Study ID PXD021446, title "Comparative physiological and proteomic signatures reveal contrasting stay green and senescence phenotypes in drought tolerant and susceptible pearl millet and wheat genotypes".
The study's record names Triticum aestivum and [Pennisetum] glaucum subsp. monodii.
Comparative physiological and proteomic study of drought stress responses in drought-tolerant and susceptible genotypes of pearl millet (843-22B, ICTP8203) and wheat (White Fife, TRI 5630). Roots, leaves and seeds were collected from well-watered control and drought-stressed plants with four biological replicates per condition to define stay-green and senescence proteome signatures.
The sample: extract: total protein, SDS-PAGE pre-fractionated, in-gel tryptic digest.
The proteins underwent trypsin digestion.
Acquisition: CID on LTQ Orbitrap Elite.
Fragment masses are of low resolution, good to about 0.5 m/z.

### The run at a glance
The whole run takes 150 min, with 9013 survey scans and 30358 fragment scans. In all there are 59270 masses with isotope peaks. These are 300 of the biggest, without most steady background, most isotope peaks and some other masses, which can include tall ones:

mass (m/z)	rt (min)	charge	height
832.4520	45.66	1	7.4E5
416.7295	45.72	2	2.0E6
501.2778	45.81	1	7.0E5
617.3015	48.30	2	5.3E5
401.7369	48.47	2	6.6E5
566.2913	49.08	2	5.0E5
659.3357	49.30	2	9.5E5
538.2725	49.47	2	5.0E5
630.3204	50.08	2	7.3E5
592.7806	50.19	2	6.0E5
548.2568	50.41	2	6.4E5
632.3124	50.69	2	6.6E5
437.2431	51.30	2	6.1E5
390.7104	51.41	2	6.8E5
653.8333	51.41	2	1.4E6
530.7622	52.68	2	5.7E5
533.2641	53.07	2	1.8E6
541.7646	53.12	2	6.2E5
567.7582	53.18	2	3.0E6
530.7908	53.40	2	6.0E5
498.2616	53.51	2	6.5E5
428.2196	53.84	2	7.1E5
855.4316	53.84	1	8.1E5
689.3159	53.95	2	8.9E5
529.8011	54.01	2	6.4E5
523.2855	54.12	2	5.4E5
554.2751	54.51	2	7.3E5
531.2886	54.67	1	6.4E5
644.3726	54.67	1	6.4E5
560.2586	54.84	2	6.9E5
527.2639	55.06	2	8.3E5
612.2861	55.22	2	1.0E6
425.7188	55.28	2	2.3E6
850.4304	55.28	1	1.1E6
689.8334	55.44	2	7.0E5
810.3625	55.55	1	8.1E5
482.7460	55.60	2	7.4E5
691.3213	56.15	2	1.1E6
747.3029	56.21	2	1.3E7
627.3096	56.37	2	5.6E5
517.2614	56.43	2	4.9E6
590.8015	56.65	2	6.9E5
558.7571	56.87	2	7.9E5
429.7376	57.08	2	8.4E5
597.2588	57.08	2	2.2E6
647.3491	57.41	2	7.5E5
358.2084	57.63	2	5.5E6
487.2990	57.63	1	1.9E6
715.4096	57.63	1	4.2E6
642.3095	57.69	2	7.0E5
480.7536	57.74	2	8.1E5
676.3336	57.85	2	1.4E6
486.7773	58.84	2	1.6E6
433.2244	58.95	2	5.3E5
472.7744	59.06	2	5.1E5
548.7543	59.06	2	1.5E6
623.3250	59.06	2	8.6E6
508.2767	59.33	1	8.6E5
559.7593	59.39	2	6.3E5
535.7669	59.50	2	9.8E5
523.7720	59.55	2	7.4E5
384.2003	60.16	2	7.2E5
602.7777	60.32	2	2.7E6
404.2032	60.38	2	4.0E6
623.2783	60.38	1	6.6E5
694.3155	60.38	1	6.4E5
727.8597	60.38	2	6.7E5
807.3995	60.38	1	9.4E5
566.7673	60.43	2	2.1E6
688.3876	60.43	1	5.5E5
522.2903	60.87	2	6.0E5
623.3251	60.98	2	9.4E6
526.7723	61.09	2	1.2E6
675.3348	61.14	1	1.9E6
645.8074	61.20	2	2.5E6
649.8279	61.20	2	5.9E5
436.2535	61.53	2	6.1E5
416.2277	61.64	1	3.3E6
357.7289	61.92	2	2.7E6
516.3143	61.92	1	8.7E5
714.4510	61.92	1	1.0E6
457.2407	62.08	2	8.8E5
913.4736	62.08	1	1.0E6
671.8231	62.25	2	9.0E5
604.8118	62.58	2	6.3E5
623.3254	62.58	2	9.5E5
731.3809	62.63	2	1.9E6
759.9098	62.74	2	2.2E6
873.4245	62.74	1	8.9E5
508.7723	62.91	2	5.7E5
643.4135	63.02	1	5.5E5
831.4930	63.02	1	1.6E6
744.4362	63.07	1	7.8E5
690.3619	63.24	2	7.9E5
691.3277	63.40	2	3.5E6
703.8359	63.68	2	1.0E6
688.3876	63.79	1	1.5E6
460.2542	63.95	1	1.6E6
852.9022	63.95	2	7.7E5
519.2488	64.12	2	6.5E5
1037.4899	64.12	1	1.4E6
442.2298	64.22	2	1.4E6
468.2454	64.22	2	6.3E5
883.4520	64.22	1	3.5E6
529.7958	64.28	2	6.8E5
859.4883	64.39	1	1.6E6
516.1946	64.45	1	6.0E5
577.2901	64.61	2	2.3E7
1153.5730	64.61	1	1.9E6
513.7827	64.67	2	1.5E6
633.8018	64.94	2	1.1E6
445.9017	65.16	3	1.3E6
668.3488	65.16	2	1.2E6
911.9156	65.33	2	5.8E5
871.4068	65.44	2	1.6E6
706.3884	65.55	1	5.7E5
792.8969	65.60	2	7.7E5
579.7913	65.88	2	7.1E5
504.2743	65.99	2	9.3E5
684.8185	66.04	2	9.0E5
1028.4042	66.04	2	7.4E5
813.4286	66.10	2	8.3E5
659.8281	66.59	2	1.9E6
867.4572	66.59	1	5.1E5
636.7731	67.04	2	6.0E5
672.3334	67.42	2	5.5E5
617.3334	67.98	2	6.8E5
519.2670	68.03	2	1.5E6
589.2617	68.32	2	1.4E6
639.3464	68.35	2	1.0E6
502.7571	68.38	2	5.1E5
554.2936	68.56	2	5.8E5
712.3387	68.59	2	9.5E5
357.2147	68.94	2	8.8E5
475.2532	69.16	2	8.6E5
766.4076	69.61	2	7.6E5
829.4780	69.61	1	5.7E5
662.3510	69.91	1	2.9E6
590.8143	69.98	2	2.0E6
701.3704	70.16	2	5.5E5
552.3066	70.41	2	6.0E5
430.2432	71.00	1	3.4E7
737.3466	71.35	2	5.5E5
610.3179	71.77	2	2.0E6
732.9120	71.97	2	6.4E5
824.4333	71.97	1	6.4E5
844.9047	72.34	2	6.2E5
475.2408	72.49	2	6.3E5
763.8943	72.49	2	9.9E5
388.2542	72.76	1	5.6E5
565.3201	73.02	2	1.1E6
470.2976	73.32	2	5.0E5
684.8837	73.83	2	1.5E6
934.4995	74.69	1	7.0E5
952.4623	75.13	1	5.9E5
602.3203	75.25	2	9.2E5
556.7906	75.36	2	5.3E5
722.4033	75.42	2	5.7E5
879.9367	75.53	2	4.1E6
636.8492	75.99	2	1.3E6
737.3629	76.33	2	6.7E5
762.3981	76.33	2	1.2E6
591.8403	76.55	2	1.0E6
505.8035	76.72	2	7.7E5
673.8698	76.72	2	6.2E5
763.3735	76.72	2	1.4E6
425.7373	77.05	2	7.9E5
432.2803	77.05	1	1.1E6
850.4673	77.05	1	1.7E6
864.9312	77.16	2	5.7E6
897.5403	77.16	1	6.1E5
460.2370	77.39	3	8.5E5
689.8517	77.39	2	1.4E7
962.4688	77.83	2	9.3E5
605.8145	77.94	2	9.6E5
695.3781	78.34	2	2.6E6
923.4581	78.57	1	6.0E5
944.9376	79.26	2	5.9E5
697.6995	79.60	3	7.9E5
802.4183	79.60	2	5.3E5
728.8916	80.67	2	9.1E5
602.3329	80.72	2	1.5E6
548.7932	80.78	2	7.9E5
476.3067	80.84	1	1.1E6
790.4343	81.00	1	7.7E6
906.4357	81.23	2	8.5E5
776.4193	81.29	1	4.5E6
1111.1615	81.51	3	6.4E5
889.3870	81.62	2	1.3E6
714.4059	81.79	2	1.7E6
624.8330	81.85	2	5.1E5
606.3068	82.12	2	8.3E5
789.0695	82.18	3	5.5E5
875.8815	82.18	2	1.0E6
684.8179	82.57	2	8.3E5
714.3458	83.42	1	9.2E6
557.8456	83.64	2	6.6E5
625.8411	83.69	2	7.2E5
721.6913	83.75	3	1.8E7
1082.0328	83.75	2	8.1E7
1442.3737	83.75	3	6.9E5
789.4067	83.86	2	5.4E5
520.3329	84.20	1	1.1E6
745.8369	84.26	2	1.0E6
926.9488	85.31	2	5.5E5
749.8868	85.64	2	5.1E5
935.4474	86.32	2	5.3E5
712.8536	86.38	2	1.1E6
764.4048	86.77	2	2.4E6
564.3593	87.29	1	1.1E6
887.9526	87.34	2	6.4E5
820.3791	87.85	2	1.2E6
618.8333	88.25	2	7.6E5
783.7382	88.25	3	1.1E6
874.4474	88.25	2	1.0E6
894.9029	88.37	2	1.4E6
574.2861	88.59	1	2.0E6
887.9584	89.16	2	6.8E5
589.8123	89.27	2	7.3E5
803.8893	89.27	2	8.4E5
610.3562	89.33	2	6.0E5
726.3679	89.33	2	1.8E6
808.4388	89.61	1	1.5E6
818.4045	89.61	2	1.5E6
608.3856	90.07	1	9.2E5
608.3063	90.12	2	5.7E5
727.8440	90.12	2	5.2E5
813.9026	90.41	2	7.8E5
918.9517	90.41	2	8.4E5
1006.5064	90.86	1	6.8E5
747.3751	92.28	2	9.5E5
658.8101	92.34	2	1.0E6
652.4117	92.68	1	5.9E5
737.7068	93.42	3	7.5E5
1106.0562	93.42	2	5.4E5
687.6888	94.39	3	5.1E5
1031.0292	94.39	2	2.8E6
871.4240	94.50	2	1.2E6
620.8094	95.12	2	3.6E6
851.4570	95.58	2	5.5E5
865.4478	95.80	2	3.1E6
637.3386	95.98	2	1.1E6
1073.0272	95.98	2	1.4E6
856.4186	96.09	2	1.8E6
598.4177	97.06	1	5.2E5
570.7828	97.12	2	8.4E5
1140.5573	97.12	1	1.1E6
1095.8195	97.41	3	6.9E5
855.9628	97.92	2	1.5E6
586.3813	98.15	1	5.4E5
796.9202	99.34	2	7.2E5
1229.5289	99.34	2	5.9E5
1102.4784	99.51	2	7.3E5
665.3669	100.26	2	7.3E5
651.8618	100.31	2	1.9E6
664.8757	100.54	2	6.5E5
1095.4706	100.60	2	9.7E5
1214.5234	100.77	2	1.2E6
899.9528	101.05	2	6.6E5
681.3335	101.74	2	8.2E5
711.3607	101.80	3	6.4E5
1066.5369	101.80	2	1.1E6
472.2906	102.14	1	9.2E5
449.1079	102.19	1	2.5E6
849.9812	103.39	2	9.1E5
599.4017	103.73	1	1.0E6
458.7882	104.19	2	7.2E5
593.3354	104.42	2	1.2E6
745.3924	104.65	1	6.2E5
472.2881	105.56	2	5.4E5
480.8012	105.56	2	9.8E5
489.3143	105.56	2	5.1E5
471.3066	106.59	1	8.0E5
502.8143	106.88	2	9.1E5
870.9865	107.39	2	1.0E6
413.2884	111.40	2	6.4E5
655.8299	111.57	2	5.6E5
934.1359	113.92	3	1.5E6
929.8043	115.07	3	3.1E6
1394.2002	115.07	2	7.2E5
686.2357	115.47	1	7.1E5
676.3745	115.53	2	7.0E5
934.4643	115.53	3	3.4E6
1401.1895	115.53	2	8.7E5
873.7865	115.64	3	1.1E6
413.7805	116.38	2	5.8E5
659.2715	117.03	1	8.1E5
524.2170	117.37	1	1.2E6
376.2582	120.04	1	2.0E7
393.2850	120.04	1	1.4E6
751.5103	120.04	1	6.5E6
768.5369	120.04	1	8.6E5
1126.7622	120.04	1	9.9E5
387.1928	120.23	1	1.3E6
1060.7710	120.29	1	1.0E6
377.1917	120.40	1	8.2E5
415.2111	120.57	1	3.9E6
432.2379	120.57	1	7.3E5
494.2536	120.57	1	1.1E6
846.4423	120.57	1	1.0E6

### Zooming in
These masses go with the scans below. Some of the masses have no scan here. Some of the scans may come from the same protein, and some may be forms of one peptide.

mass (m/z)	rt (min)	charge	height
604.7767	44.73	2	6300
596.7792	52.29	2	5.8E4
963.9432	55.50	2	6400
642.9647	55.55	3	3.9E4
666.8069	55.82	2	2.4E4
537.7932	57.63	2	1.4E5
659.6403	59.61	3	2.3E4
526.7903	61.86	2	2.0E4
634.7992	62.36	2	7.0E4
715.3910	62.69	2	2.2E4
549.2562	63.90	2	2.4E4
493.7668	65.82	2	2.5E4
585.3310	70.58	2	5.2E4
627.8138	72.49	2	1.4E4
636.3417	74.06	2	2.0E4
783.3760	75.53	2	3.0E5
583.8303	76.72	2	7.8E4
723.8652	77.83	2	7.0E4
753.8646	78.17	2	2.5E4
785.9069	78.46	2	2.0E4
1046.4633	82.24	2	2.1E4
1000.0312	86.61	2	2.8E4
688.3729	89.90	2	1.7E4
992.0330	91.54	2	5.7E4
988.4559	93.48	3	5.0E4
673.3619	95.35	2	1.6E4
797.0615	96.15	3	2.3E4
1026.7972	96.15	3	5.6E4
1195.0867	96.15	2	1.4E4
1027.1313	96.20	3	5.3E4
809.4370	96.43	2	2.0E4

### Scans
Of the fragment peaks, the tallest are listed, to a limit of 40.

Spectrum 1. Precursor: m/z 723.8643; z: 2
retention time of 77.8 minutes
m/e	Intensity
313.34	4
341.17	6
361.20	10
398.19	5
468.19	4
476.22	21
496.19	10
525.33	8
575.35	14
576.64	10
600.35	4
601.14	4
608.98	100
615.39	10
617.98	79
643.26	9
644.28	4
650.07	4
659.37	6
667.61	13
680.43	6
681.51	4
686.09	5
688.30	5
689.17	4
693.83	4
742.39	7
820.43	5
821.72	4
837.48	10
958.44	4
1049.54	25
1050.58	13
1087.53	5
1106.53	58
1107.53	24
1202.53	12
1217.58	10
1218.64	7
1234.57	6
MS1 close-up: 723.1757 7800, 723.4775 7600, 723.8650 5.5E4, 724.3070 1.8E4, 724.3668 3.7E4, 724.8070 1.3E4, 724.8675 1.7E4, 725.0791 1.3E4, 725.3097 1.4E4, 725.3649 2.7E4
Assignment: IVQGPDDFVDSVR (confidence 99%)
From: Methylcrotonoyl-CoA carboxylase subunit alpha, mitochondrial (CFC21_076031, A0A9R1KXZ5, Triticum aestivum)
Interpreted peaks: 313.34 (a3), 341.17 (b3), 361.20 (y3), 398.19 (b4), 476.22 (y4), 525.33 (y9(2+)), 575.35 (y5), 608.98 (y11-H2O(2+)), 617.98 (y11(2+)), 667.61 (y12(2+)), 820.43 (y7-NH3), 837.48 (y7), 1049.54 (y9), 1050.58 (y9 13C), 1106.53 (y10), 1107.53 (y10 13C), 1217.58 (y11-NH3), 1218.64 (y11-NH3 13C), 1234.57 (y11)

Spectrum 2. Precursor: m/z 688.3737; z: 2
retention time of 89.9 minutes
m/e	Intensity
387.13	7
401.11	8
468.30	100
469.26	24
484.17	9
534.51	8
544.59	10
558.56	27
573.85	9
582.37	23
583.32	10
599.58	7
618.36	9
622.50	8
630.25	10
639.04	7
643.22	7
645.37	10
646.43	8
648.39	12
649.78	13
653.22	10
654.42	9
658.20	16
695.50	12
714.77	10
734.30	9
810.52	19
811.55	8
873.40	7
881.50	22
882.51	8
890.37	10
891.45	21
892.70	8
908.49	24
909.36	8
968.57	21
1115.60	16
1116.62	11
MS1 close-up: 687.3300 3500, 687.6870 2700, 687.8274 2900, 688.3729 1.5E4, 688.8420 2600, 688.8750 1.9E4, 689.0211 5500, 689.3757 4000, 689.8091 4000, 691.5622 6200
Assignment: FLFSADLNPPVR (confidence 99%)
From: Phosphoinositide phospholipase C (CFC21_015202, A0A9R1DVM9, Triticum aestivum)
Interpreted peaks: 468.30 (y4), 469.26 (y4 13C), 558.56 (y10(2+)), 582.37 (y5), 583.32 (y5 13C), 695.50 (y6), 810.52 (y7), 811.55 (y7 13C), 881.50 (y8), 882.51 (y8 13C), 891.45 (b8-NH3), 908.49 (b8), 909.36 (b8 13C), 968.57 (y9), 1115.60 (y10), 1116.62 (y10 13C)

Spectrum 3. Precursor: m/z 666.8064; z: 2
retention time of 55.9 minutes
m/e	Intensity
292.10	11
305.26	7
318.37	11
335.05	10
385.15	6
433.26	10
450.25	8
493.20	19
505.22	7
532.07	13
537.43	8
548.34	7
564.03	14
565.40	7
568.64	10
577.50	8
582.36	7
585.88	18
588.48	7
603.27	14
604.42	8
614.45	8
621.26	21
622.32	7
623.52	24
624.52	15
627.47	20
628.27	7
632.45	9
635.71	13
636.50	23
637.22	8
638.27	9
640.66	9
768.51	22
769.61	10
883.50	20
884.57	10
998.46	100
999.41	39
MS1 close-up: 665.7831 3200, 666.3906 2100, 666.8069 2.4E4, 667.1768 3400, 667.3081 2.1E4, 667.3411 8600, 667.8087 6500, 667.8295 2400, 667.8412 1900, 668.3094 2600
Assignment: YK(carb)DDFQSTSAK (confidence 60%) or (carb)-YKDDFQSTSAK (confidence 30%)
The fragments leave the site open.
From: Methylcrotonoyl-CoA carboxylase subunit alpha, mitochondrial (CFC21_076031, A0A9R1KXZ5, Triticum aestivum)
Interpreted peaks (top candidate): 305.26 (y3), 335.05 (b2), 433.26 (b3-NH3 or y8-H2O(2+)), 450.25 (b3), 493.20 (y5), 548.34 (b4-NH3), 565.40 (b4), 603.27 (y6-H2O), 621.26 (y6), 622.32 (y6 13C), 768.51 (y7), 769.61 (y7 13C), 883.50 (y8), 884.57 (y8 13C), 998.46 (y9), 999.41 (y9 13C)

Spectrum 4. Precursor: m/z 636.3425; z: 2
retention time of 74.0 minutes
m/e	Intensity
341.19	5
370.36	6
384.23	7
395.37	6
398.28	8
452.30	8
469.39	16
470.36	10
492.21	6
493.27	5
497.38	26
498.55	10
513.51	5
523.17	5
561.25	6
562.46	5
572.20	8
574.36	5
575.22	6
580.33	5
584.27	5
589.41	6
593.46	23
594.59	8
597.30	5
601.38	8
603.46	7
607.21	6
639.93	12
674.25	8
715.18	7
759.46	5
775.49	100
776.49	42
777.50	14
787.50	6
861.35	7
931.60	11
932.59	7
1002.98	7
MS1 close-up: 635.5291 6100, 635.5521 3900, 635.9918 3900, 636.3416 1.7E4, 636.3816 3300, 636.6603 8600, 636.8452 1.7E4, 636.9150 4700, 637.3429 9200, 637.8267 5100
Assignment: VGIAGVPADSVMR (confidence 99%)
From: Phosphoinositide phospholipase C (CFC21_015202, A0A9R1DVM9, Triticum aestivum)
Interpreted peaks: 341.19 (b4), 370.36 (a5), 398.28 (b5), 469.39 (a6), 492.21 (y4), 497.38 (b6), 498.55 (b6 13C), 589.41 (y5-H2O), 607.21 (y5), 775.49 (y7), 776.49 (y7 13C), 931.60 (y9), 932.59 (y9 13C)

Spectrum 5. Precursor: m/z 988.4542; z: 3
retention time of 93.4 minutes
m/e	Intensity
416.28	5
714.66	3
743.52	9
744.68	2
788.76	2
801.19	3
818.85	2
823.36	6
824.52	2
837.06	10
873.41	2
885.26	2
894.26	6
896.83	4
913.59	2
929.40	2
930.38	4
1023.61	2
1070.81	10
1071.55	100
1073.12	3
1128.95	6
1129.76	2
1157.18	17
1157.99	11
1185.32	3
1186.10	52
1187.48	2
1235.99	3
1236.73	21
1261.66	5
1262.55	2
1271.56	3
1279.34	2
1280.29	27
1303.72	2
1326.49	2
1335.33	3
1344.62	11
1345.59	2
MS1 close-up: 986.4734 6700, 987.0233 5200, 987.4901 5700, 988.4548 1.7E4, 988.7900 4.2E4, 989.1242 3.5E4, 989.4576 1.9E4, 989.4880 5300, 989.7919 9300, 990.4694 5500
Assignment: YLESTGGDPDAADADAEGEADRLLDQIR (confidence 90%)
From: a variant or close relative of Phosphoinositide phospholipase C (CFC21_015202, A0A9R1DVM9, Triticum aestivum)
Interpreted peaks: 416.28 (y3), 743.52 (y13(2+)), 801.19 (y14(2+)), 823.36 (b8), 824.52 (b8 13C), 894.26 (y16(2+)), 913.59 (y7), 929.40 (y17(2+)), 1070.81 (y20(2+)), 1157.18 (y22(2+)), 1235.99 (y24(2+))

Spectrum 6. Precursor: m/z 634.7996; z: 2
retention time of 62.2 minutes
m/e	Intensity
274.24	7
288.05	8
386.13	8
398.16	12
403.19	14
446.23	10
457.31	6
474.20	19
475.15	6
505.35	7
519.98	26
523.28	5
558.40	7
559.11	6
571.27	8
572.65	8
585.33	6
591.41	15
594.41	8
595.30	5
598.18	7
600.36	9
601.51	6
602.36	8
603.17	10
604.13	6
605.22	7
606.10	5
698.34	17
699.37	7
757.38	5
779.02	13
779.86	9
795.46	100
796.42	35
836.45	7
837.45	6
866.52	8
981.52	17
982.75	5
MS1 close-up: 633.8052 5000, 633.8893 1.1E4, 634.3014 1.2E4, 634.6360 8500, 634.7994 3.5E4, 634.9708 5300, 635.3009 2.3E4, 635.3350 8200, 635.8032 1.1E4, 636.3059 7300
Assignment: WTDAPPPDDVR (confidence 99%)
From: Phosphoinositide phospholipase C (CFC21_015202, A0A9R1DVM9, Triticum aestivum)
Interpreted peaks: 274.24 (y2), 288.05 (b2), 386.13 (b3-NH3), 398.16 (y7(2+)), 403.19 (b3), 446.23 (a4), 474.20 (b4), 475.15 (b4 13C), 571.27 (b5), 698.34 (y6), 699.37 (y6 13C), 795.46 (y7), 796.42 (y7 13C), 866.52 (y8), 981.52 (y9)

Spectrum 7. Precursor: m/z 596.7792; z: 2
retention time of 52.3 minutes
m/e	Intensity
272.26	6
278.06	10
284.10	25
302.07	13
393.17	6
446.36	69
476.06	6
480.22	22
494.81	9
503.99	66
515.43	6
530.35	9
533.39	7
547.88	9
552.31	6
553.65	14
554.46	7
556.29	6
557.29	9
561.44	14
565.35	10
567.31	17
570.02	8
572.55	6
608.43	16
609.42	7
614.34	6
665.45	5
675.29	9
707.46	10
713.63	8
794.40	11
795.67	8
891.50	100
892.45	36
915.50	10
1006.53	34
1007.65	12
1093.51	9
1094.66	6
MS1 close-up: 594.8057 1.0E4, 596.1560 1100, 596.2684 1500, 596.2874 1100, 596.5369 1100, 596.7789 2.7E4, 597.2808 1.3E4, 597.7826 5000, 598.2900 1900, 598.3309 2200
Assignment: VSDPSVQSDMK (confidence 99%)
From: Uncharacterized protein (A0A3B6IN96, Triticum aestivum)
Interpreted peaks: 284.10 (b3-H2O), 302.07 (b3), 393.17 (y3), 446.36 (y8(2+)), 480.22 (y4), 494.81 (y9-H2O(2+)), 503.99 (y9(2+)), 567.31 (b6-H2O), 608.43 (y5), 609.42 (y5 13C), 707.46 (y6), 794.40 (y7), 891.50 (y8), 892.45 (y8 13C), 915.50 (b9), 1006.53 (y9), 1007.65 (y9 13C), 1093.51 (y10), 1094.66 (y10 13C)

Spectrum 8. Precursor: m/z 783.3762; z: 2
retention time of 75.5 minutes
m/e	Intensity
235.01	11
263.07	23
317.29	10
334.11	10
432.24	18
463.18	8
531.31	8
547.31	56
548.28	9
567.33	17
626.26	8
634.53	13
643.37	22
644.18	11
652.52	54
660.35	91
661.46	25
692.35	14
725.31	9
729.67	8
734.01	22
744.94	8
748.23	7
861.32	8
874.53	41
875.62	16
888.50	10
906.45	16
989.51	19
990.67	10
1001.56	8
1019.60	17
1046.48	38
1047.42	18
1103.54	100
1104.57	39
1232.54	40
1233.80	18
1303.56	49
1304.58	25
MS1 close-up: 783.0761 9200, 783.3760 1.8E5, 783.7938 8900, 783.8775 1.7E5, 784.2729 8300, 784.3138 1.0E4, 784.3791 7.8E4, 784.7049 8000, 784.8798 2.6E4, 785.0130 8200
Assignment: VYAEGGDTLLDDAAR (confidence 99%)
From: Leucine aminopeptidase (A0A3B6LWC4, Triticum aestivum)
Interpreted peaks: 263.07 (b2), 317.29 (y3), 334.11 (b3), 432.24 (y4), 463.18 (b4), 547.31 (y5), 548.28 (y5 13C), 643.37 (y6-NH3 or y13-H2O(2+)), 652.52 (y13(2+)), 660.35 (y6), 661.46 (y6 13C), 692.35 (b7), 734.01 (y14(2+)), 874.53 (y8), 875.62 (y8 13C), 888.50 (b9-H2O), 906.45 (b9), 989.51 (y9), 990.67 (y9 13C), 1001.56 (b10-H2O), 1019.60 (b10), 1046.48 (y10), 1047.42 (y10 13C), 1103.54 (y11), 1104.57 (y11 13C), 1232.54 (y12), 1303.56 (y13), 1304.58 (y13 13C)

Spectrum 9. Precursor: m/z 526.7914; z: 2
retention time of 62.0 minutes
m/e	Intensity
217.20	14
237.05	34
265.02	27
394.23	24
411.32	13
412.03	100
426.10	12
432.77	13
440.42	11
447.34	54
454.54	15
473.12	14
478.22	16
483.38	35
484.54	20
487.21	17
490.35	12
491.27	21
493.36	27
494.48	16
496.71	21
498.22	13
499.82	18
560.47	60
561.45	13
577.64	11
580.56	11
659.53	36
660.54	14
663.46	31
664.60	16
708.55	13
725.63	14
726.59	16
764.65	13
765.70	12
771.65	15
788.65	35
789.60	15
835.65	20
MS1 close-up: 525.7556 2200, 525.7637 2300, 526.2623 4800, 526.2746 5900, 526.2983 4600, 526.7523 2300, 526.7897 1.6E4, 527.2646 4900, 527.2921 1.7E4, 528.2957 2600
Assignment: TYEVLTK(carb)R (confidence 90%)
From: glutamate synthase (NADH) (LOC123061864, A0A3B6ELU1, Triticum aestivum)
Interpreted peaks: 394.23 (b3), 447.34 (y3), 493.36 (b4), 560.47 (y4), 561.45 (y4 13C), 659.53 (y5), 660.54 (y5 13C), 788.65 (y6), 789.60 (y6 13C)

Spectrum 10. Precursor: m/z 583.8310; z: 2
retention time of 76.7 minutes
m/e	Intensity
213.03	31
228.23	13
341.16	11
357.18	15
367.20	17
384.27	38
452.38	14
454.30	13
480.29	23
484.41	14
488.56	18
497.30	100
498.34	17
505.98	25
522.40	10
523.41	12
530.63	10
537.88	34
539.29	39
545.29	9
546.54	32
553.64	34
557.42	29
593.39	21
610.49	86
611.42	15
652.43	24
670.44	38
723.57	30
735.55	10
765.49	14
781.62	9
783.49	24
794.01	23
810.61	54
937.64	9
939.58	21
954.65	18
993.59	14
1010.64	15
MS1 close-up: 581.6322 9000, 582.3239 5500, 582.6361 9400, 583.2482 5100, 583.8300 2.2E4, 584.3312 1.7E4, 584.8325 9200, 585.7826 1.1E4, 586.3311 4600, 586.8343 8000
Assignment: GVAESILLK(carb)HG (confidence 90%)
From: Leucine aminopeptidase (A0A3B6LWC4, Triticum aestivum)
Interpreted peaks: 213.03 (y2), 228.23 (b3), 357.18 (b4), 367.20 (y3-NH3), 384.27 (y3), 480.29 (y4-NH3), 497.30 (y4), 498.34 (y4 13C), 505.98 (y9(2+)), 539.29 (b6-H2O), 546.54 (b10(2+) or y10-H2O(2+)), 557.42 (b6), 593.39 (y5-NH3), 610.49 (y5), 611.42 (y5 13C), 652.43 (b7-H2O), 670.44 (b7), 723.57 (y6), 765.49 (b8-H2O), 783.49 (b8), 810.61 (y7), 937.64 (b9-NH3), 939.58 (y8), 954.65 (b9), 993.59 (y9-NH3), 1010.64 (y9)

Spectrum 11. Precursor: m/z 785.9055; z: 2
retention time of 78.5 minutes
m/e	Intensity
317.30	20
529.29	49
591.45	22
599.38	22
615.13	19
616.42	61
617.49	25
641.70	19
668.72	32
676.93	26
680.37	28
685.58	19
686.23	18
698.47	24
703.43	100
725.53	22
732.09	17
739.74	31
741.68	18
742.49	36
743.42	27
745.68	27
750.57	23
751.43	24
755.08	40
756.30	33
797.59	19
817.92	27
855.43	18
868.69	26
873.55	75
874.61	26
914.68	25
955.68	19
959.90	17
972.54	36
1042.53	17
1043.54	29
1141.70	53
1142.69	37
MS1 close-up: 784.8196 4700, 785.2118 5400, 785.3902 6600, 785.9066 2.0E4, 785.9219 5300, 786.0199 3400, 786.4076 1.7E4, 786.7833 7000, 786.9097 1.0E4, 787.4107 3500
Assignment: LGELDAVVASSPDAAR (confidence 99%)
From: Cytochrome P450 (LOC123144315, A0A3B6QG93, Triticum aestivum)
Interpreted peaks: 317.30 (y3), 529.29 (y5), 599.38 (b6), 616.42 (y6), 617.49 (y6 13C), 680.37 (b7-H2O), 698.47 (b7), 703.43 (y7), 797.59 (b8), 868.69 (b9), 873.55 (y9), 874.61 (y9 13C), 955.68 (b10), 972.54 (y10), 1042.53 (b11), 1043.54 (y11)

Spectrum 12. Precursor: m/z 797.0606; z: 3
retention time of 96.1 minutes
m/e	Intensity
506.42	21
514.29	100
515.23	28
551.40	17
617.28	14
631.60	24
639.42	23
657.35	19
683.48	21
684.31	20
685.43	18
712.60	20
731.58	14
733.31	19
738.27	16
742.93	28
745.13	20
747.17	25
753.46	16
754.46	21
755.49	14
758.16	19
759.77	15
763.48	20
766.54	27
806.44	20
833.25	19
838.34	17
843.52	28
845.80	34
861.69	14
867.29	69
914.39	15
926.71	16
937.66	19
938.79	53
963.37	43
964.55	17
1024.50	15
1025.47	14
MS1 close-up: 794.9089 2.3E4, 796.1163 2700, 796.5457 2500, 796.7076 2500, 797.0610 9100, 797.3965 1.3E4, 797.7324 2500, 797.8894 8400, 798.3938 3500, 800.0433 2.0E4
Assignment: EIVWEPATSK(carb)YGADDGLPELR (confidence 30%) or something else (confidence 70%)
From: Aminotransferase class I/classII large domain-containing protein (LOC123069030, A0A3B6FIG1, Triticum aestivum), if the peptide is right
Interpreted peaks: 514.29 (y4), 515.23 (y4 13C), 657.35 (b5), 738.27 (b13(2+)), 754.46 (b6), 867.29 (y16(2+)), 914.39 (y8), 938.79 (b17(2+))

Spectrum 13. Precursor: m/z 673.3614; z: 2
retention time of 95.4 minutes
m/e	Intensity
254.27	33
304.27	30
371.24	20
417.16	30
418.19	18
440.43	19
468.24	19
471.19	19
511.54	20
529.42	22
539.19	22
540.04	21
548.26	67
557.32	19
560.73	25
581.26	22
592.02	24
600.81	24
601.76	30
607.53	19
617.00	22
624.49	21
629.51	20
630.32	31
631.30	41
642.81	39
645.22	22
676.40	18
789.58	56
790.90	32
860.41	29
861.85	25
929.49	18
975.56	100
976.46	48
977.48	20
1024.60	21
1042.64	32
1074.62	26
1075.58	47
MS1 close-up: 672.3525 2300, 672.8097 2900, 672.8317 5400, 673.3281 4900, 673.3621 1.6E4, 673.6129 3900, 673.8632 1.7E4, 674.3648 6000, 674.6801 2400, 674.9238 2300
Assignment: ATVVDAIQMLER (confidence 99%)
From: glutamate synthase (NADH) (LOC123061864, A0A3B6ELU1, Triticum aestivum)
Interpreted peaks: 254.27 (b3-H2O), 304.27 (y2), 371.24 (b4), 417.16 (y3), 468.24 (b5-H2O), 539.19 (b6-H2O), 548.26 (y4), 557.32 (b6), 676.40 (y5), 789.58 (y6), 860.41 (y7), 929.49 (b9), 975.56 (y8), 976.46 (y8 13C), 1024.60 (b10-H2O), 1042.64 (b10), 1074.62 (y9)

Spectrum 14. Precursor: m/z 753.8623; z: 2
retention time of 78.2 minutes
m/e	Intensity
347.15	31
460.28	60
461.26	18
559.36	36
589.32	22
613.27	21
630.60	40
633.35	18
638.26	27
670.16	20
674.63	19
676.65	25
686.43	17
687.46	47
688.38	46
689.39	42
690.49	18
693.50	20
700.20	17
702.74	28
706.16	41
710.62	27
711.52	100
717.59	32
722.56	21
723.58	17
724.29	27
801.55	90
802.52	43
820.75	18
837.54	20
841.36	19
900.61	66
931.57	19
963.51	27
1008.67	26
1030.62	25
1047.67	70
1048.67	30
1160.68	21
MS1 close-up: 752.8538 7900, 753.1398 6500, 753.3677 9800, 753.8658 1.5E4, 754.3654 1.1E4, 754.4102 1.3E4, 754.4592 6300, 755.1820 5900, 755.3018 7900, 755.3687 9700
Assignment: DNTEFVNGAVIGDR (confidence 99%)
From: Uncharacterized protein (LOC123092615, A0A3B6IQU2, Triticum aestivum)
Interpreted peaks: 347.15 (y3), 460.28 (b4 or y4), 559.36 (y5), 589.32 (b5-H2O), 630.60 (y6), 687.46 (y7), 801.55 (y8), 802.52 (y8 13C), 900.61 (y9), 931.57 (b9-NH3), 1030.62 (y10-NH3 or b10-NH3), 1047.67 (y10), 1048.67 (y10 13C), 1160.68 (b11)

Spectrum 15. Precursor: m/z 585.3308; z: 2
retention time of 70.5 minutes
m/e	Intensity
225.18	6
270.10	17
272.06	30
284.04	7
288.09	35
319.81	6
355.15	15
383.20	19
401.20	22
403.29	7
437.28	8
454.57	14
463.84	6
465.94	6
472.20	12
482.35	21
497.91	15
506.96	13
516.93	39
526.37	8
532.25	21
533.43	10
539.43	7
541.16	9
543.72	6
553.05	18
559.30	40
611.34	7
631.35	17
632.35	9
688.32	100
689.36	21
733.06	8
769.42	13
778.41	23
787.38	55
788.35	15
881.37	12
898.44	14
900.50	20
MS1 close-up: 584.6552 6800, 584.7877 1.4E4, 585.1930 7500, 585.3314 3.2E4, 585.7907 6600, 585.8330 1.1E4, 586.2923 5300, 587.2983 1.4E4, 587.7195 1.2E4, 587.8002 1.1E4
Assignment: VGLLVESAEPR (confidence 99%)
From: glutamate synthase (NADH) (LOC123061864, A0A3B6ELU1, Triticum aestivum)
Interpreted peaks: 270.10 (b3), 272.06 (y2), 355.15 (a4), 383.20 (b4), 401.20 (y3), 472.20 (y4), 482.35 (b5), 559.30 (y5), 611.34 (b6), 688.32 (y6), 689.36 (y6 13C), 769.42 (b8), 787.38 (y7), 788.35 (y7 13C), 898.44 (b9), 900.50 (y8)

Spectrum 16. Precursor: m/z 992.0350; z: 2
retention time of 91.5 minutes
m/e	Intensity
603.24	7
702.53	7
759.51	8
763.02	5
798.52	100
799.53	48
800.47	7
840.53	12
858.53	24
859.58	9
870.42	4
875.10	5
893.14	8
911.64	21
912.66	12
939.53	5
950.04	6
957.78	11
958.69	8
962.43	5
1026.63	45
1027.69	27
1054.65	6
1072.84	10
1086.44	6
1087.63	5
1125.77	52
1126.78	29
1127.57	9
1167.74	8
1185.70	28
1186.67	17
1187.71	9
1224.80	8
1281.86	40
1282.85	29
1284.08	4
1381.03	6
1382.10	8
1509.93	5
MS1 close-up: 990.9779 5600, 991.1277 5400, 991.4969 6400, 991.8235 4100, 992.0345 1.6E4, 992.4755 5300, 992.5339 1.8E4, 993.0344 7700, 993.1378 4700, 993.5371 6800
Assignment: VVMGSEVGVVDIPAQDVLR (confidence 99%)
From: glutamate synthase (NADH) (LOC123061864, A0A3B6ELU1, Triticum aestivum)
Interpreted peaks: 702.53 (b7), 759.51 (b8), 798.52 (y7), 799.53 (y7 13C), 840.53 (b9-H2O), 858.53 (b9), 859.58 (b9 13C), 893.14 (y17(2+)), 911.64 (y8), 912.66 (y8 13C), 939.53 (b10-H2O), 957.78 (b10), 958.69 (b10 13C), 1026.63 (y9), 1027.69 (y9 13C), 1054.65 (b11-H2O), 1072.84 (b11), 1125.77 (y10), 1126.78 (y10 13C), 1167.74 (b12-H2O), 1185.70 (b12), 1186.67 (b12 13C), 1224.80 (y11), 1281.86 (y12), 1381.03 (y13), 1509.93 (y14)

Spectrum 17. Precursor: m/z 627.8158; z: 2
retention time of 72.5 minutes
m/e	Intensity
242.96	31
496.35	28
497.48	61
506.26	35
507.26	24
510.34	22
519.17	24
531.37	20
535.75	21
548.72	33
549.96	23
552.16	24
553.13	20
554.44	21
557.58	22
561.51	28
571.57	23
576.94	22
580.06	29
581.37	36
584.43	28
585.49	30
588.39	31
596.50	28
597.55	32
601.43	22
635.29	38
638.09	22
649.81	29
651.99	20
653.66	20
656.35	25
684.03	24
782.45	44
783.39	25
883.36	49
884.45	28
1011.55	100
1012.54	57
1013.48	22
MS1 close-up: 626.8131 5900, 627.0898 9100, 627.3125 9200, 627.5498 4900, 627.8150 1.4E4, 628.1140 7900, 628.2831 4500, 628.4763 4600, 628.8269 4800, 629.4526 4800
Assignment: IEGATFEM(ox)LAR at M+1 (confidence 99%)
From: glutamate synthase (NADH) (LOC123061864, A0A3B6ELU1, Triticum aestivum)
Interpreted peaks: 242.96 (b2), 506.26 (y4), 601.43 (b6-H2O), 635.29 (y5), 782.45 (y6), 783.39 (y6 13C), 883.36 (y7), 884.45 (y7 13C), 1011.55 (y9), 1012.54 (y9 13C)

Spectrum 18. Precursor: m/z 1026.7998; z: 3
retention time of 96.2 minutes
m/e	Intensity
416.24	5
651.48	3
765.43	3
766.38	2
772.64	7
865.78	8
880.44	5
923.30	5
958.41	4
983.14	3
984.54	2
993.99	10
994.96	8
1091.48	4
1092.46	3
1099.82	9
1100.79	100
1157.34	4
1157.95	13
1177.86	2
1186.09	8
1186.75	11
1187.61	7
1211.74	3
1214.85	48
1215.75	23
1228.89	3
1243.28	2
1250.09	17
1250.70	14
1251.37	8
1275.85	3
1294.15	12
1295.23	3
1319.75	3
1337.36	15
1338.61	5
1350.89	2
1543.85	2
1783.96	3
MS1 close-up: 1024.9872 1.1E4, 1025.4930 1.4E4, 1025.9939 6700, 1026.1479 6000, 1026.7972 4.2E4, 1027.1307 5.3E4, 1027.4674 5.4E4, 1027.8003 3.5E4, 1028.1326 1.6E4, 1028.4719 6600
Assignment: YLESSAGGDPDAADADAEDEADRLLDQIR (confidence 99%)
From: Phosphoinositide phospholipase C (CFC21_015202, A0A9R1DVM9, Triticum aestivum)
Interpreted peaks: 416.24 (y3), 651.48 (b6), 765.43 (b8), 772.64 (y13(2+)), 865.78 (y15(2+)), 880.44 (b9), 923.30 (y16(2+)), 958.41 (y17(2+)), 993.99 (y18(2+)), 1099.82 (y9), 1157.95 (y21(2+)), 1186.09 (y22(2+)), 1211.74 (y10-NH3), 1214.85 (y23(2+)), 1228.89 (y10), 1250.09 (y24(2+)), 1337.36 (y26(2+)), 1543.85 (y13)

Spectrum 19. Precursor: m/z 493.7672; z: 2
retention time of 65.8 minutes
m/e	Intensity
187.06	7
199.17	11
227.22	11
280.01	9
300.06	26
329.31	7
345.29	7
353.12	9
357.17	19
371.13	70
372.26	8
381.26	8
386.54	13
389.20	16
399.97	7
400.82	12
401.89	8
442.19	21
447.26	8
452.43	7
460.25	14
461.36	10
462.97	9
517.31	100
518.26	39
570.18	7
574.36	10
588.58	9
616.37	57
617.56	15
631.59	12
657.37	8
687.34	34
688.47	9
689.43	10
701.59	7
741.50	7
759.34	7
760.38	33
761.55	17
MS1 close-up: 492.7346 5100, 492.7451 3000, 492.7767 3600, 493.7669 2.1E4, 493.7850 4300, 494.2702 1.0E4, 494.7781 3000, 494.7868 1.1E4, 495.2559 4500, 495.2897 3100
Assignment: DALAVGADVR (confidence 99%)
From: Phytochrome (LOC123105051, A0A3B6KMT8, Triticum aestivum)
Interpreted peaks: 187.06 (b2), 300.06 (b3), 353.12 (b4-H2O), 371.13 (b4), 389.20 (y3), 400.82 (y8(2+)), 442.19 (y4-H2O), 460.25 (y4), 517.31 (y5), 518.26 (y5 13C), 616.37 (y6), 617.56 (y6 13C), 687.34 (y7), 688.47 (y7 13C)

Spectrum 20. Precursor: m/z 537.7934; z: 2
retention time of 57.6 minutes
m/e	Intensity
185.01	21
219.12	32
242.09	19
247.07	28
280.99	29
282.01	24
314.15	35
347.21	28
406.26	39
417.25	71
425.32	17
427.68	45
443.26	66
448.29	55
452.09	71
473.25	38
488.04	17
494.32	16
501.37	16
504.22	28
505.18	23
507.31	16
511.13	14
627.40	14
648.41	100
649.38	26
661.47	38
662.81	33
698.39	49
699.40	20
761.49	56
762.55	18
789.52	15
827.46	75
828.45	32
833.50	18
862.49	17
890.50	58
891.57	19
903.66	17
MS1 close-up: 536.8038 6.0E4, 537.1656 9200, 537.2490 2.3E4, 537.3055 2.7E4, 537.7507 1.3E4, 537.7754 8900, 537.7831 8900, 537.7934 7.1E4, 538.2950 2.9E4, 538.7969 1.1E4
Assignment: IASK(carb)LAADDK (confidence 35%) or something else (confidence 65%)
From: Uncharacterized protein (A0A3B6IN96, Triticum aestivum), if the peptide is right
Interpreted peaks: 185.01 (b2), 314.15 (b6(2+)), 425.32 (b4-H2O), 443.26 (b4), 448.29 (y4), 627.40 (b6), 698.39 (b7), 699.40 (b7 13C), 890.50 (y8), 891.57 (y8 13C)

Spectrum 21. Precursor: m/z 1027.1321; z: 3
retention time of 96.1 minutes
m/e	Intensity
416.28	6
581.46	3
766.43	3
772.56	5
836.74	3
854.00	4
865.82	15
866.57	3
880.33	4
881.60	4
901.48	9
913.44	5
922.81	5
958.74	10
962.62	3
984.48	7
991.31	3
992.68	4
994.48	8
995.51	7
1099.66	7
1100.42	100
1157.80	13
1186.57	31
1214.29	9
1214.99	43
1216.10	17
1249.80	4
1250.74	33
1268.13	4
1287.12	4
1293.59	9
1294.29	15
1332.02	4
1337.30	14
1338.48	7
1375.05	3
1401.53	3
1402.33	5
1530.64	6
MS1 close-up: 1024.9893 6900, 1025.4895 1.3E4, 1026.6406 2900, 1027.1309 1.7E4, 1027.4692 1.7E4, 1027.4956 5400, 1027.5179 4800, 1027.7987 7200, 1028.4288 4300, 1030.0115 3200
Assignment: YLESSAGGDPDAADADAEDEADRLLDQIR at M+1 (confidence 98%)
From: Phosphoinositide phospholipase C (CFC21_015202, A0A9R1DVM9, Triticum aestivum)
Interpreted peaks: 416.28 (y3), 772.56 (y13(2+)), 865.82 (y15(2+)), 880.33 (b9), 913.44 (y7), 922.81 (y16(2+)), 958.74 (y17(2+)), 1099.66 (y9), 1100.42 (y20(2+)), 1157.80 (y21(2+)), 1214.99 (y23(2+)), 1293.59 (y25(2+)), 1332.02 (b26(2+)), 1337.30 (y26(2+)), 1401.53 (y27(2+))

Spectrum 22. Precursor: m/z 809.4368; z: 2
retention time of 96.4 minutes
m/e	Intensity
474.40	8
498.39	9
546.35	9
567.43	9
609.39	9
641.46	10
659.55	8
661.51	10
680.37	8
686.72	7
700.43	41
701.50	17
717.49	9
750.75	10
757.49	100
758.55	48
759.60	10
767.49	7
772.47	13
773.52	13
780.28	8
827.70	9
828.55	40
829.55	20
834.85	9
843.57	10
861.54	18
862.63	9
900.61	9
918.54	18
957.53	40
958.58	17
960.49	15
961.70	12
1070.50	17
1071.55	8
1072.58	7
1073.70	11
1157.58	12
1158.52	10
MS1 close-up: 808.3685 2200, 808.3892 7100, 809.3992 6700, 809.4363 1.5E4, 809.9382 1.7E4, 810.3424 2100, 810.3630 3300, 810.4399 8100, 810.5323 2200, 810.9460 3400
Assignment: LALYSLEAGPEWIR (confidence 99%)
From: Aminotransferase class I/classII large domain-containing protein (LOC123069030, A0A3B6FIG1, Triticum aestivum)
Interpreted peaks: 474.40 (y3), 661.51 (b6), 700.43 (y5), 701.50 (y5 13C), 717.49 (y12(2+)), 757.49 (y6), 758.55 (y6 13C), 772.47 (b7-H2O), 828.55 (y7), 829.55 (y7 13C), 843.57 (b8-H2O), 861.54 (b8), 862.63 (b8 13C), 900.61 (b9-H2O), 918.54 (b9), 957.53 (y8), 958.58 (y8 13C), 1070.50 (y9), 1071.55 (y9 13C), 1157.58 (y10), 1158.52 (y10 13C)

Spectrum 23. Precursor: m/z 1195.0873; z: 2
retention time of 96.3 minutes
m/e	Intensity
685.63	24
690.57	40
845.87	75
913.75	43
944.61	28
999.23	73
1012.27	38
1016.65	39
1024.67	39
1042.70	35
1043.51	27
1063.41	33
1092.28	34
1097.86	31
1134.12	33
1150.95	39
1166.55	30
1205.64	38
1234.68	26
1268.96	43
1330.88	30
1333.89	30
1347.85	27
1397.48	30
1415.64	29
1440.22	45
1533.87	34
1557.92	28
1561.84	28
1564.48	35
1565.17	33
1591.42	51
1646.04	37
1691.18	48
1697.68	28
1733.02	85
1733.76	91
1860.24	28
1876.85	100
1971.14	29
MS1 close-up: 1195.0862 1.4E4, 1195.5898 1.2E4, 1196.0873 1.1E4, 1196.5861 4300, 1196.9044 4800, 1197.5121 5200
Assignment: no reliable match

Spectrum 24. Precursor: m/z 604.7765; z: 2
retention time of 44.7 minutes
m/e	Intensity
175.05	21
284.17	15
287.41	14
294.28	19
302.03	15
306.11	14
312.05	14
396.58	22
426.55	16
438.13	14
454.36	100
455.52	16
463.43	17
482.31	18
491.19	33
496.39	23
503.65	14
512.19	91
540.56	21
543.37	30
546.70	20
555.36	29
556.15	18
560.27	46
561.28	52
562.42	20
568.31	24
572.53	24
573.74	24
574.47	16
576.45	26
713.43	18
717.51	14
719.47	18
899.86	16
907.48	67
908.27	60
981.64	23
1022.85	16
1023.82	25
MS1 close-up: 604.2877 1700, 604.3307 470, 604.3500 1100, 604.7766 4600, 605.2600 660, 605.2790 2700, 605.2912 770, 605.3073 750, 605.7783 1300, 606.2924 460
Relative to scan 7, the neutral mass is about 15.99 Da heavier. Recurring here: scan 7's b3. Shifted by that mass, divided by the ion's charge: scan 7's y4 to 496.39, y8 to 907.48, y8(2+) to 454.36, y9(2+) to 512.19.
Assignment: VSDPSVQSDM(ox)K (confidence 99%)
From: Uncharacterized protein (A0A3B6IN96, Triticum aestivum)
Interpreted peaks: 284.17 (b3-H2O), 294.28 (y2), 302.03 (b3), 454.36 (y8(2+)), 496.39 (y4), 512.19 (y9(2+)), 555.36 (y10(2+)), 713.43 (b7), 907.48 (y8)

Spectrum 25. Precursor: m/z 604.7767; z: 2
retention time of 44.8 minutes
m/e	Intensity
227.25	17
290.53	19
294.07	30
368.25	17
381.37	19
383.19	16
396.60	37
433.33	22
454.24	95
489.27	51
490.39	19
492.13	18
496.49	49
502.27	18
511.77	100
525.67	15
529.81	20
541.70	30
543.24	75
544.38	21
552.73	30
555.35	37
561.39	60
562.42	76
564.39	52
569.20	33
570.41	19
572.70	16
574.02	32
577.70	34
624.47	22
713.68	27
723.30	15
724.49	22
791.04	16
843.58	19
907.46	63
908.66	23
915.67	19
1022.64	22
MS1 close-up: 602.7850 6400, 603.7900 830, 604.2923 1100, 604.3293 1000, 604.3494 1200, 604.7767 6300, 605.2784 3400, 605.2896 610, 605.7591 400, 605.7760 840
Same precursor as scan 24 and at about the same time. Recurring here: scan 24's b7, y4, y8, y8(2+), y9(2+) and y10(2+).
Assignment: VSDPSVQSDM(ox)K (confidence 99%)
From: Uncharacterized protein (A0A3B6IN96, Triticum aestivum)
Interpreted peaks: 381.37 (b4-H2O), 454.24 (y8(2+)), 496.49 (y4), 511.77 (y9(2+)), 555.35 (y10(2+)), 624.47 (y5), 713.68 (b7), 723.30 (y6), 907.46 (y8), 908.66 (y8 13C), 915.67 (b9), 1022.64 (y9)

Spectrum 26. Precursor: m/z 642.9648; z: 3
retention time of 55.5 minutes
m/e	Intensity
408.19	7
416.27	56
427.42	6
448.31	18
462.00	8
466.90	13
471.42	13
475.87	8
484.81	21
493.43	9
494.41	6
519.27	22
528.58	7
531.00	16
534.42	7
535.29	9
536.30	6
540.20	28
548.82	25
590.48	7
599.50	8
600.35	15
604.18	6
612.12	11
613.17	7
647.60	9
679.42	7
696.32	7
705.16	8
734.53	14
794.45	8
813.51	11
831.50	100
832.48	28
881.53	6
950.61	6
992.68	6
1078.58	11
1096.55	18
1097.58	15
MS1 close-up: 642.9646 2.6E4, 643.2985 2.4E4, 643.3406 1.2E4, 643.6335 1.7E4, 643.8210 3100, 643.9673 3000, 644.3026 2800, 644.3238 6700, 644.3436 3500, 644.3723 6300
Assignment: AEHLLDDSSQPSQASEGR (confidence 99%)
From: Methylcrotonoyl-CoA carboxylase subunit alpha, mitochondrial (CFC21_076031, A0A9R1KXZ5, Triticum aestivum)
Interpreted peaks: 416.27 (y8(2+)), 448.31 (y4), 471.42 (y9-H2O(2+)), 475.87 (b9-H2O(2+)), 484.81 (b9(2+)), 519.27 (y5), 548.82 (b10(2+)), 679.42 (b6), 705.16 (b13(2+)), 734.53 (y7), 794.45 (b7), 813.51 (y8-H2O), 831.50 (y8), 832.48 (y8 13C), 881.53 (b8), 1078.58 (b10-H2O), 1096.55 (b10), 1097.58 (b10 13C)

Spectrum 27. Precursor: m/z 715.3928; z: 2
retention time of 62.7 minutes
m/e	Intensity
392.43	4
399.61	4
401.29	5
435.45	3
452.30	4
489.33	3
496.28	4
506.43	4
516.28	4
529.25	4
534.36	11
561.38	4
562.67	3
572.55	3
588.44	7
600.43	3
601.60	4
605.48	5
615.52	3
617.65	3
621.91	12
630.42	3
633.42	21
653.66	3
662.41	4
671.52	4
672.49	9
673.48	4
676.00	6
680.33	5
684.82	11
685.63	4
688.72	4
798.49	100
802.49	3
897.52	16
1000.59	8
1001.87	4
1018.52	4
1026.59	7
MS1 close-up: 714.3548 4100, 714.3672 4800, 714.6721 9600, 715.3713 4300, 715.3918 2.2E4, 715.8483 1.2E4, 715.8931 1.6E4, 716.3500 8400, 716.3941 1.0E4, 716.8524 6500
Assignment: AVLQTDGQLK(carb)TGR (confidence 55%) or something else (confidence 45%)
From: glutamate synthase (NADH) (LOC123061864, A0A3B6ELU1, Triticum aestivum), if the peptide is right
Interpreted peaks: 496.28 (b5-NH3), 802.49 (y7), 1000.59 (y9-H2O), 1018.52 (y9)

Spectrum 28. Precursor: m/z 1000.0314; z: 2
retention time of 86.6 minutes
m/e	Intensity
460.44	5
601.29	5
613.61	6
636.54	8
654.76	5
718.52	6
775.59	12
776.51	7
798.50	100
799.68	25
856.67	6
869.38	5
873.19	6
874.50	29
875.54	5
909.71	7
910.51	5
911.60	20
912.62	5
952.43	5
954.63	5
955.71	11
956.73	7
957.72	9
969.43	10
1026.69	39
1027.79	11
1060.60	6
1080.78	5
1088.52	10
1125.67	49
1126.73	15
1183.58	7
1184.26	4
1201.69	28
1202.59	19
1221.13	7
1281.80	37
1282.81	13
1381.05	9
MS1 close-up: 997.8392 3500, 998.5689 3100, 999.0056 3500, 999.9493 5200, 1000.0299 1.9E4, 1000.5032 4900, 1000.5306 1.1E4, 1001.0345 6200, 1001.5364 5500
Against scan 16, the neutral mass is about 15.99 Da heavier. Recurring here: scan 16's y7, y8, y9, y10, y12 and y13. Shifted by that mass: scan 16's b7 to 718.52, b8 to 775.59, b9 to 874.50, b11 to 1088.52, b12 to 1201.69.
Assignment: VVM(ox)GSEVGVVDIPAQDVLR (confidence 90%)
From: glutamate synthase (NADH) (LOC123061864, A0A3B6ELU1, Triticum aestivum)
Interpreted peaks: 601.29 (b6-H2O), 718.52 (b7), 775.59 (b8), 776.51 (b8 13C), 798.50 (y7), 799.68 (y7 13C), 874.50 (b9), 875.54 (b9 13C), 911.60 (y8), 912.62 (y8 13C), 955.71 (b10-H2O), 956.73 (b10-H2O 13C), 1026.69 (y9), 1027.79 (y9 13C), 1060.60 (a11), 1088.52 (b11), 1125.67 (y10), 1126.73 (y10 13C), 1183.58 (b12-H2O), 1201.69 (b12), 1202.59 (b12 13C), 1281.80 (y12), 1282.81 (y12 13C), 1381.05 (y13)

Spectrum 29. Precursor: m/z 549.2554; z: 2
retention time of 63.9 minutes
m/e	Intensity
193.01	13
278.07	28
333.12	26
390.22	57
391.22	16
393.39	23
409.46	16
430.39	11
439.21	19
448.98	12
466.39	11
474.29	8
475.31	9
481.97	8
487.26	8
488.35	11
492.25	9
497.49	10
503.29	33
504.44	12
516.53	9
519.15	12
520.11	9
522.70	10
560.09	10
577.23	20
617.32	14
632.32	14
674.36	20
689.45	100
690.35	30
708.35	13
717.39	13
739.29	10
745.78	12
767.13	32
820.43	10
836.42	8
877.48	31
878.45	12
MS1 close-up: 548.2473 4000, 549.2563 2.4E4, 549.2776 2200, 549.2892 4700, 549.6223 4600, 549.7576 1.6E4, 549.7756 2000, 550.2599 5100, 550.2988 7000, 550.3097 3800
Assignment: GYGMGELGASR (confidence 99%)
From: Uncharacterized protein (LOC123092615, A0A3B6IQU2, Triticum aestivum)
Interpreted peaks: 193.01 (a2), 278.07 (b3), 333.12 (y3), 390.22 (y4), 439.21 (y9(2+)), 503.29 (y5), 504.44 (y5 13C), 577.23 (b6-H2O), 632.32 (y6), 689.45 (y7), 690.35 (y7 13C), 708.35 (b7), 820.43 (y8), 836.42 (b9), 877.48 (y9), 878.45 (y9 13C)

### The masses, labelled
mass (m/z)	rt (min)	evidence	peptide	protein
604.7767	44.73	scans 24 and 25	VSDPSVQSDM(ox)K	Uncharacterized protein (A0A3B6IN96)
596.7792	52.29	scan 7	VSDPSVQSDMK	Uncharacterized protein (A0A3B6IN96)
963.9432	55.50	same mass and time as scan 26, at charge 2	AEHLLDDSSQPSQASEGR	Methylcrotonoyl-CoA carboxylase subunit alpha, mitochondrial (A0A9R1KXZ5)
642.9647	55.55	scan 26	AEHLLDDSSQPSQASEGR	Methylcrotonoyl-CoA carboxylase subunit alpha, mitochondrial (A0A9R1KXZ5)
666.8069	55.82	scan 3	YK(carb)DDFQSTSAK (site uncertain)	Methylcrotonoyl-CoA carboxylase subunit alpha, mitochondrial (A0A9R1KXZ5)
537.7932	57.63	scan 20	IASK(carb)LAADDK (only a guess)	Uncharacterized protein (A0A3B6IN96), if the peptide is right
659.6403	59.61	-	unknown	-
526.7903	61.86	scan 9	TYEVLTK(carb)R	glutamate synthase (NADH) (A0A3B6ELU1)
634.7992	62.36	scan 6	WTDAPPPDDVR	Phosphoinositide phospholipase C (A0A9R1DVM9)
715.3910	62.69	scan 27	AVLQTDGQLK(carb)TGR (uncertain)	glutamate synthase (NADH) (A0A3B6ELU1), if the peptide is right
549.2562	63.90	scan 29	GYGMGELGASR	Uncharacterized protein (A0A3B6IQU2)
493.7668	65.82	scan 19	DALAVGADVR	Phytochrome (A0A3B6KMT8)
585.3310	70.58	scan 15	VGLLVESAEPR	glutamate synthase (NADH) (A0A3B6ELU1)
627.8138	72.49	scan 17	IEGATFEM(ox)LAR at M+1	glutamate synthase (NADH) (A0A3B6ELU1)
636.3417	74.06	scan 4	VGIAGVPADSVMR	Phosphoinositide phospholipase C (A0A9R1DVM9)
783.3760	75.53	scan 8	VYAEGGDTLLDDAAR	Leucine aminopeptidase (A0A3B6LWC4)
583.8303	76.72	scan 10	GVAESILLK(carb)HG	Leucine aminopeptidase (A0A3B6LWC4)
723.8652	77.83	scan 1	IVQGPDDFVDSVR	Methylcrotonoyl-CoA carboxylase subunit alpha, mitochondrial (A0A9R1KXZ5)
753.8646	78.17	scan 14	DNTEFVNGAVIGDR	Uncharacterized protein (A0A3B6IQU2)
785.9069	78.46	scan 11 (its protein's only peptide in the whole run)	LGELDAVVASSPDAAR	Cytochrome P450 (A0A3B6QG93) (rests on one peptide)
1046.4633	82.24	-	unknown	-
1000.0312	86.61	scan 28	VVM(ox)GSEVGVVDIPAQDVLR	glutamate synthase (NADH) (A0A3B6ELU1)
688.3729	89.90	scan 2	FLFSADLNPPVR	Phosphoinositide phospholipase C (A0A9R1DVM9)
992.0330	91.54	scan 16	VVMGSEVGVVDIPAQDVLR	glutamate synthase (NADH) (A0A3B6ELU1)
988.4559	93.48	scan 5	YLESTGGDPDAADADAEGEADRLLDQIR	a variant or close relative of Phosphoinositide phospholipase C (A0A9R1DVM9)
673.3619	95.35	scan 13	ATVVDAIQMLER	glutamate synthase (NADH) (A0A3B6ELU1)
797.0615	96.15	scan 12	EIVWEPATSK(carb)YGADDGLPELR (only a guess)	Aminotransferase class I/classII large domain-containing protein (A0A3B6FIG1), if the peptide is right
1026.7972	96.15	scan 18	YLESSAGGDPDAADADAEDEADRLLDQIR	Phosphoinositide phospholipase C (A0A9R1DVM9)
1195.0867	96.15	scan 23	unknown	-
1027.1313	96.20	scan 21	YLESSAGGDPDAADADAEDEADRLLDQIR at M+1	Phosphoinositide phospholipase C (A0A9R1DVM9)
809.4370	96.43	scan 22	LALYSLEAGPEWIR	Aminotransferase class I/classII large domain-containing protein (A0A3B6FIG1)

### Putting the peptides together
- Scans 1, 3 and 26: 3 peptides of Methylcrotonoyl-CoA carboxylase subunit alpha, mitochondrial (CFC21_076031, A0A9R1KXZ5, Triticum aestivum). These scans cover residues 211-223, 487-497 and 646-663 of its 741 residues.
- Scans 2, 4, 5, 6, 18 and 21: 5 peptides of Phosphoinositide phospholipase C (CFC21_015202, A0A9R1DVM9, Triticum aestivum) or of its close relatives.
- Scans 8 and 10: 2 peptides of Leucine aminopeptidase (A0A3B6LWC4, Triticum aestivum). These scans cover residues 231-245 and 605-615 of its 615 residues.
- Scans 9, 13, 15, 16, 17 and 28: 5 peptides of glutamate synthase (NADH) (LOC123061864, A0A3B6ELU1, Triticum aestivum). These scans cover residues 112-123, 468-486, 763-773, 870-880 and 2019-2026 of its 2152 residues. Scan 27 may belong here too.
- Scans 14 and 29: 2 peptides of Uncharacterized protein (LOC123092615, A0A3B6IQU2, Triticum aestivum). These scans cover residues 629-642 and 717-727 of its 810 residues.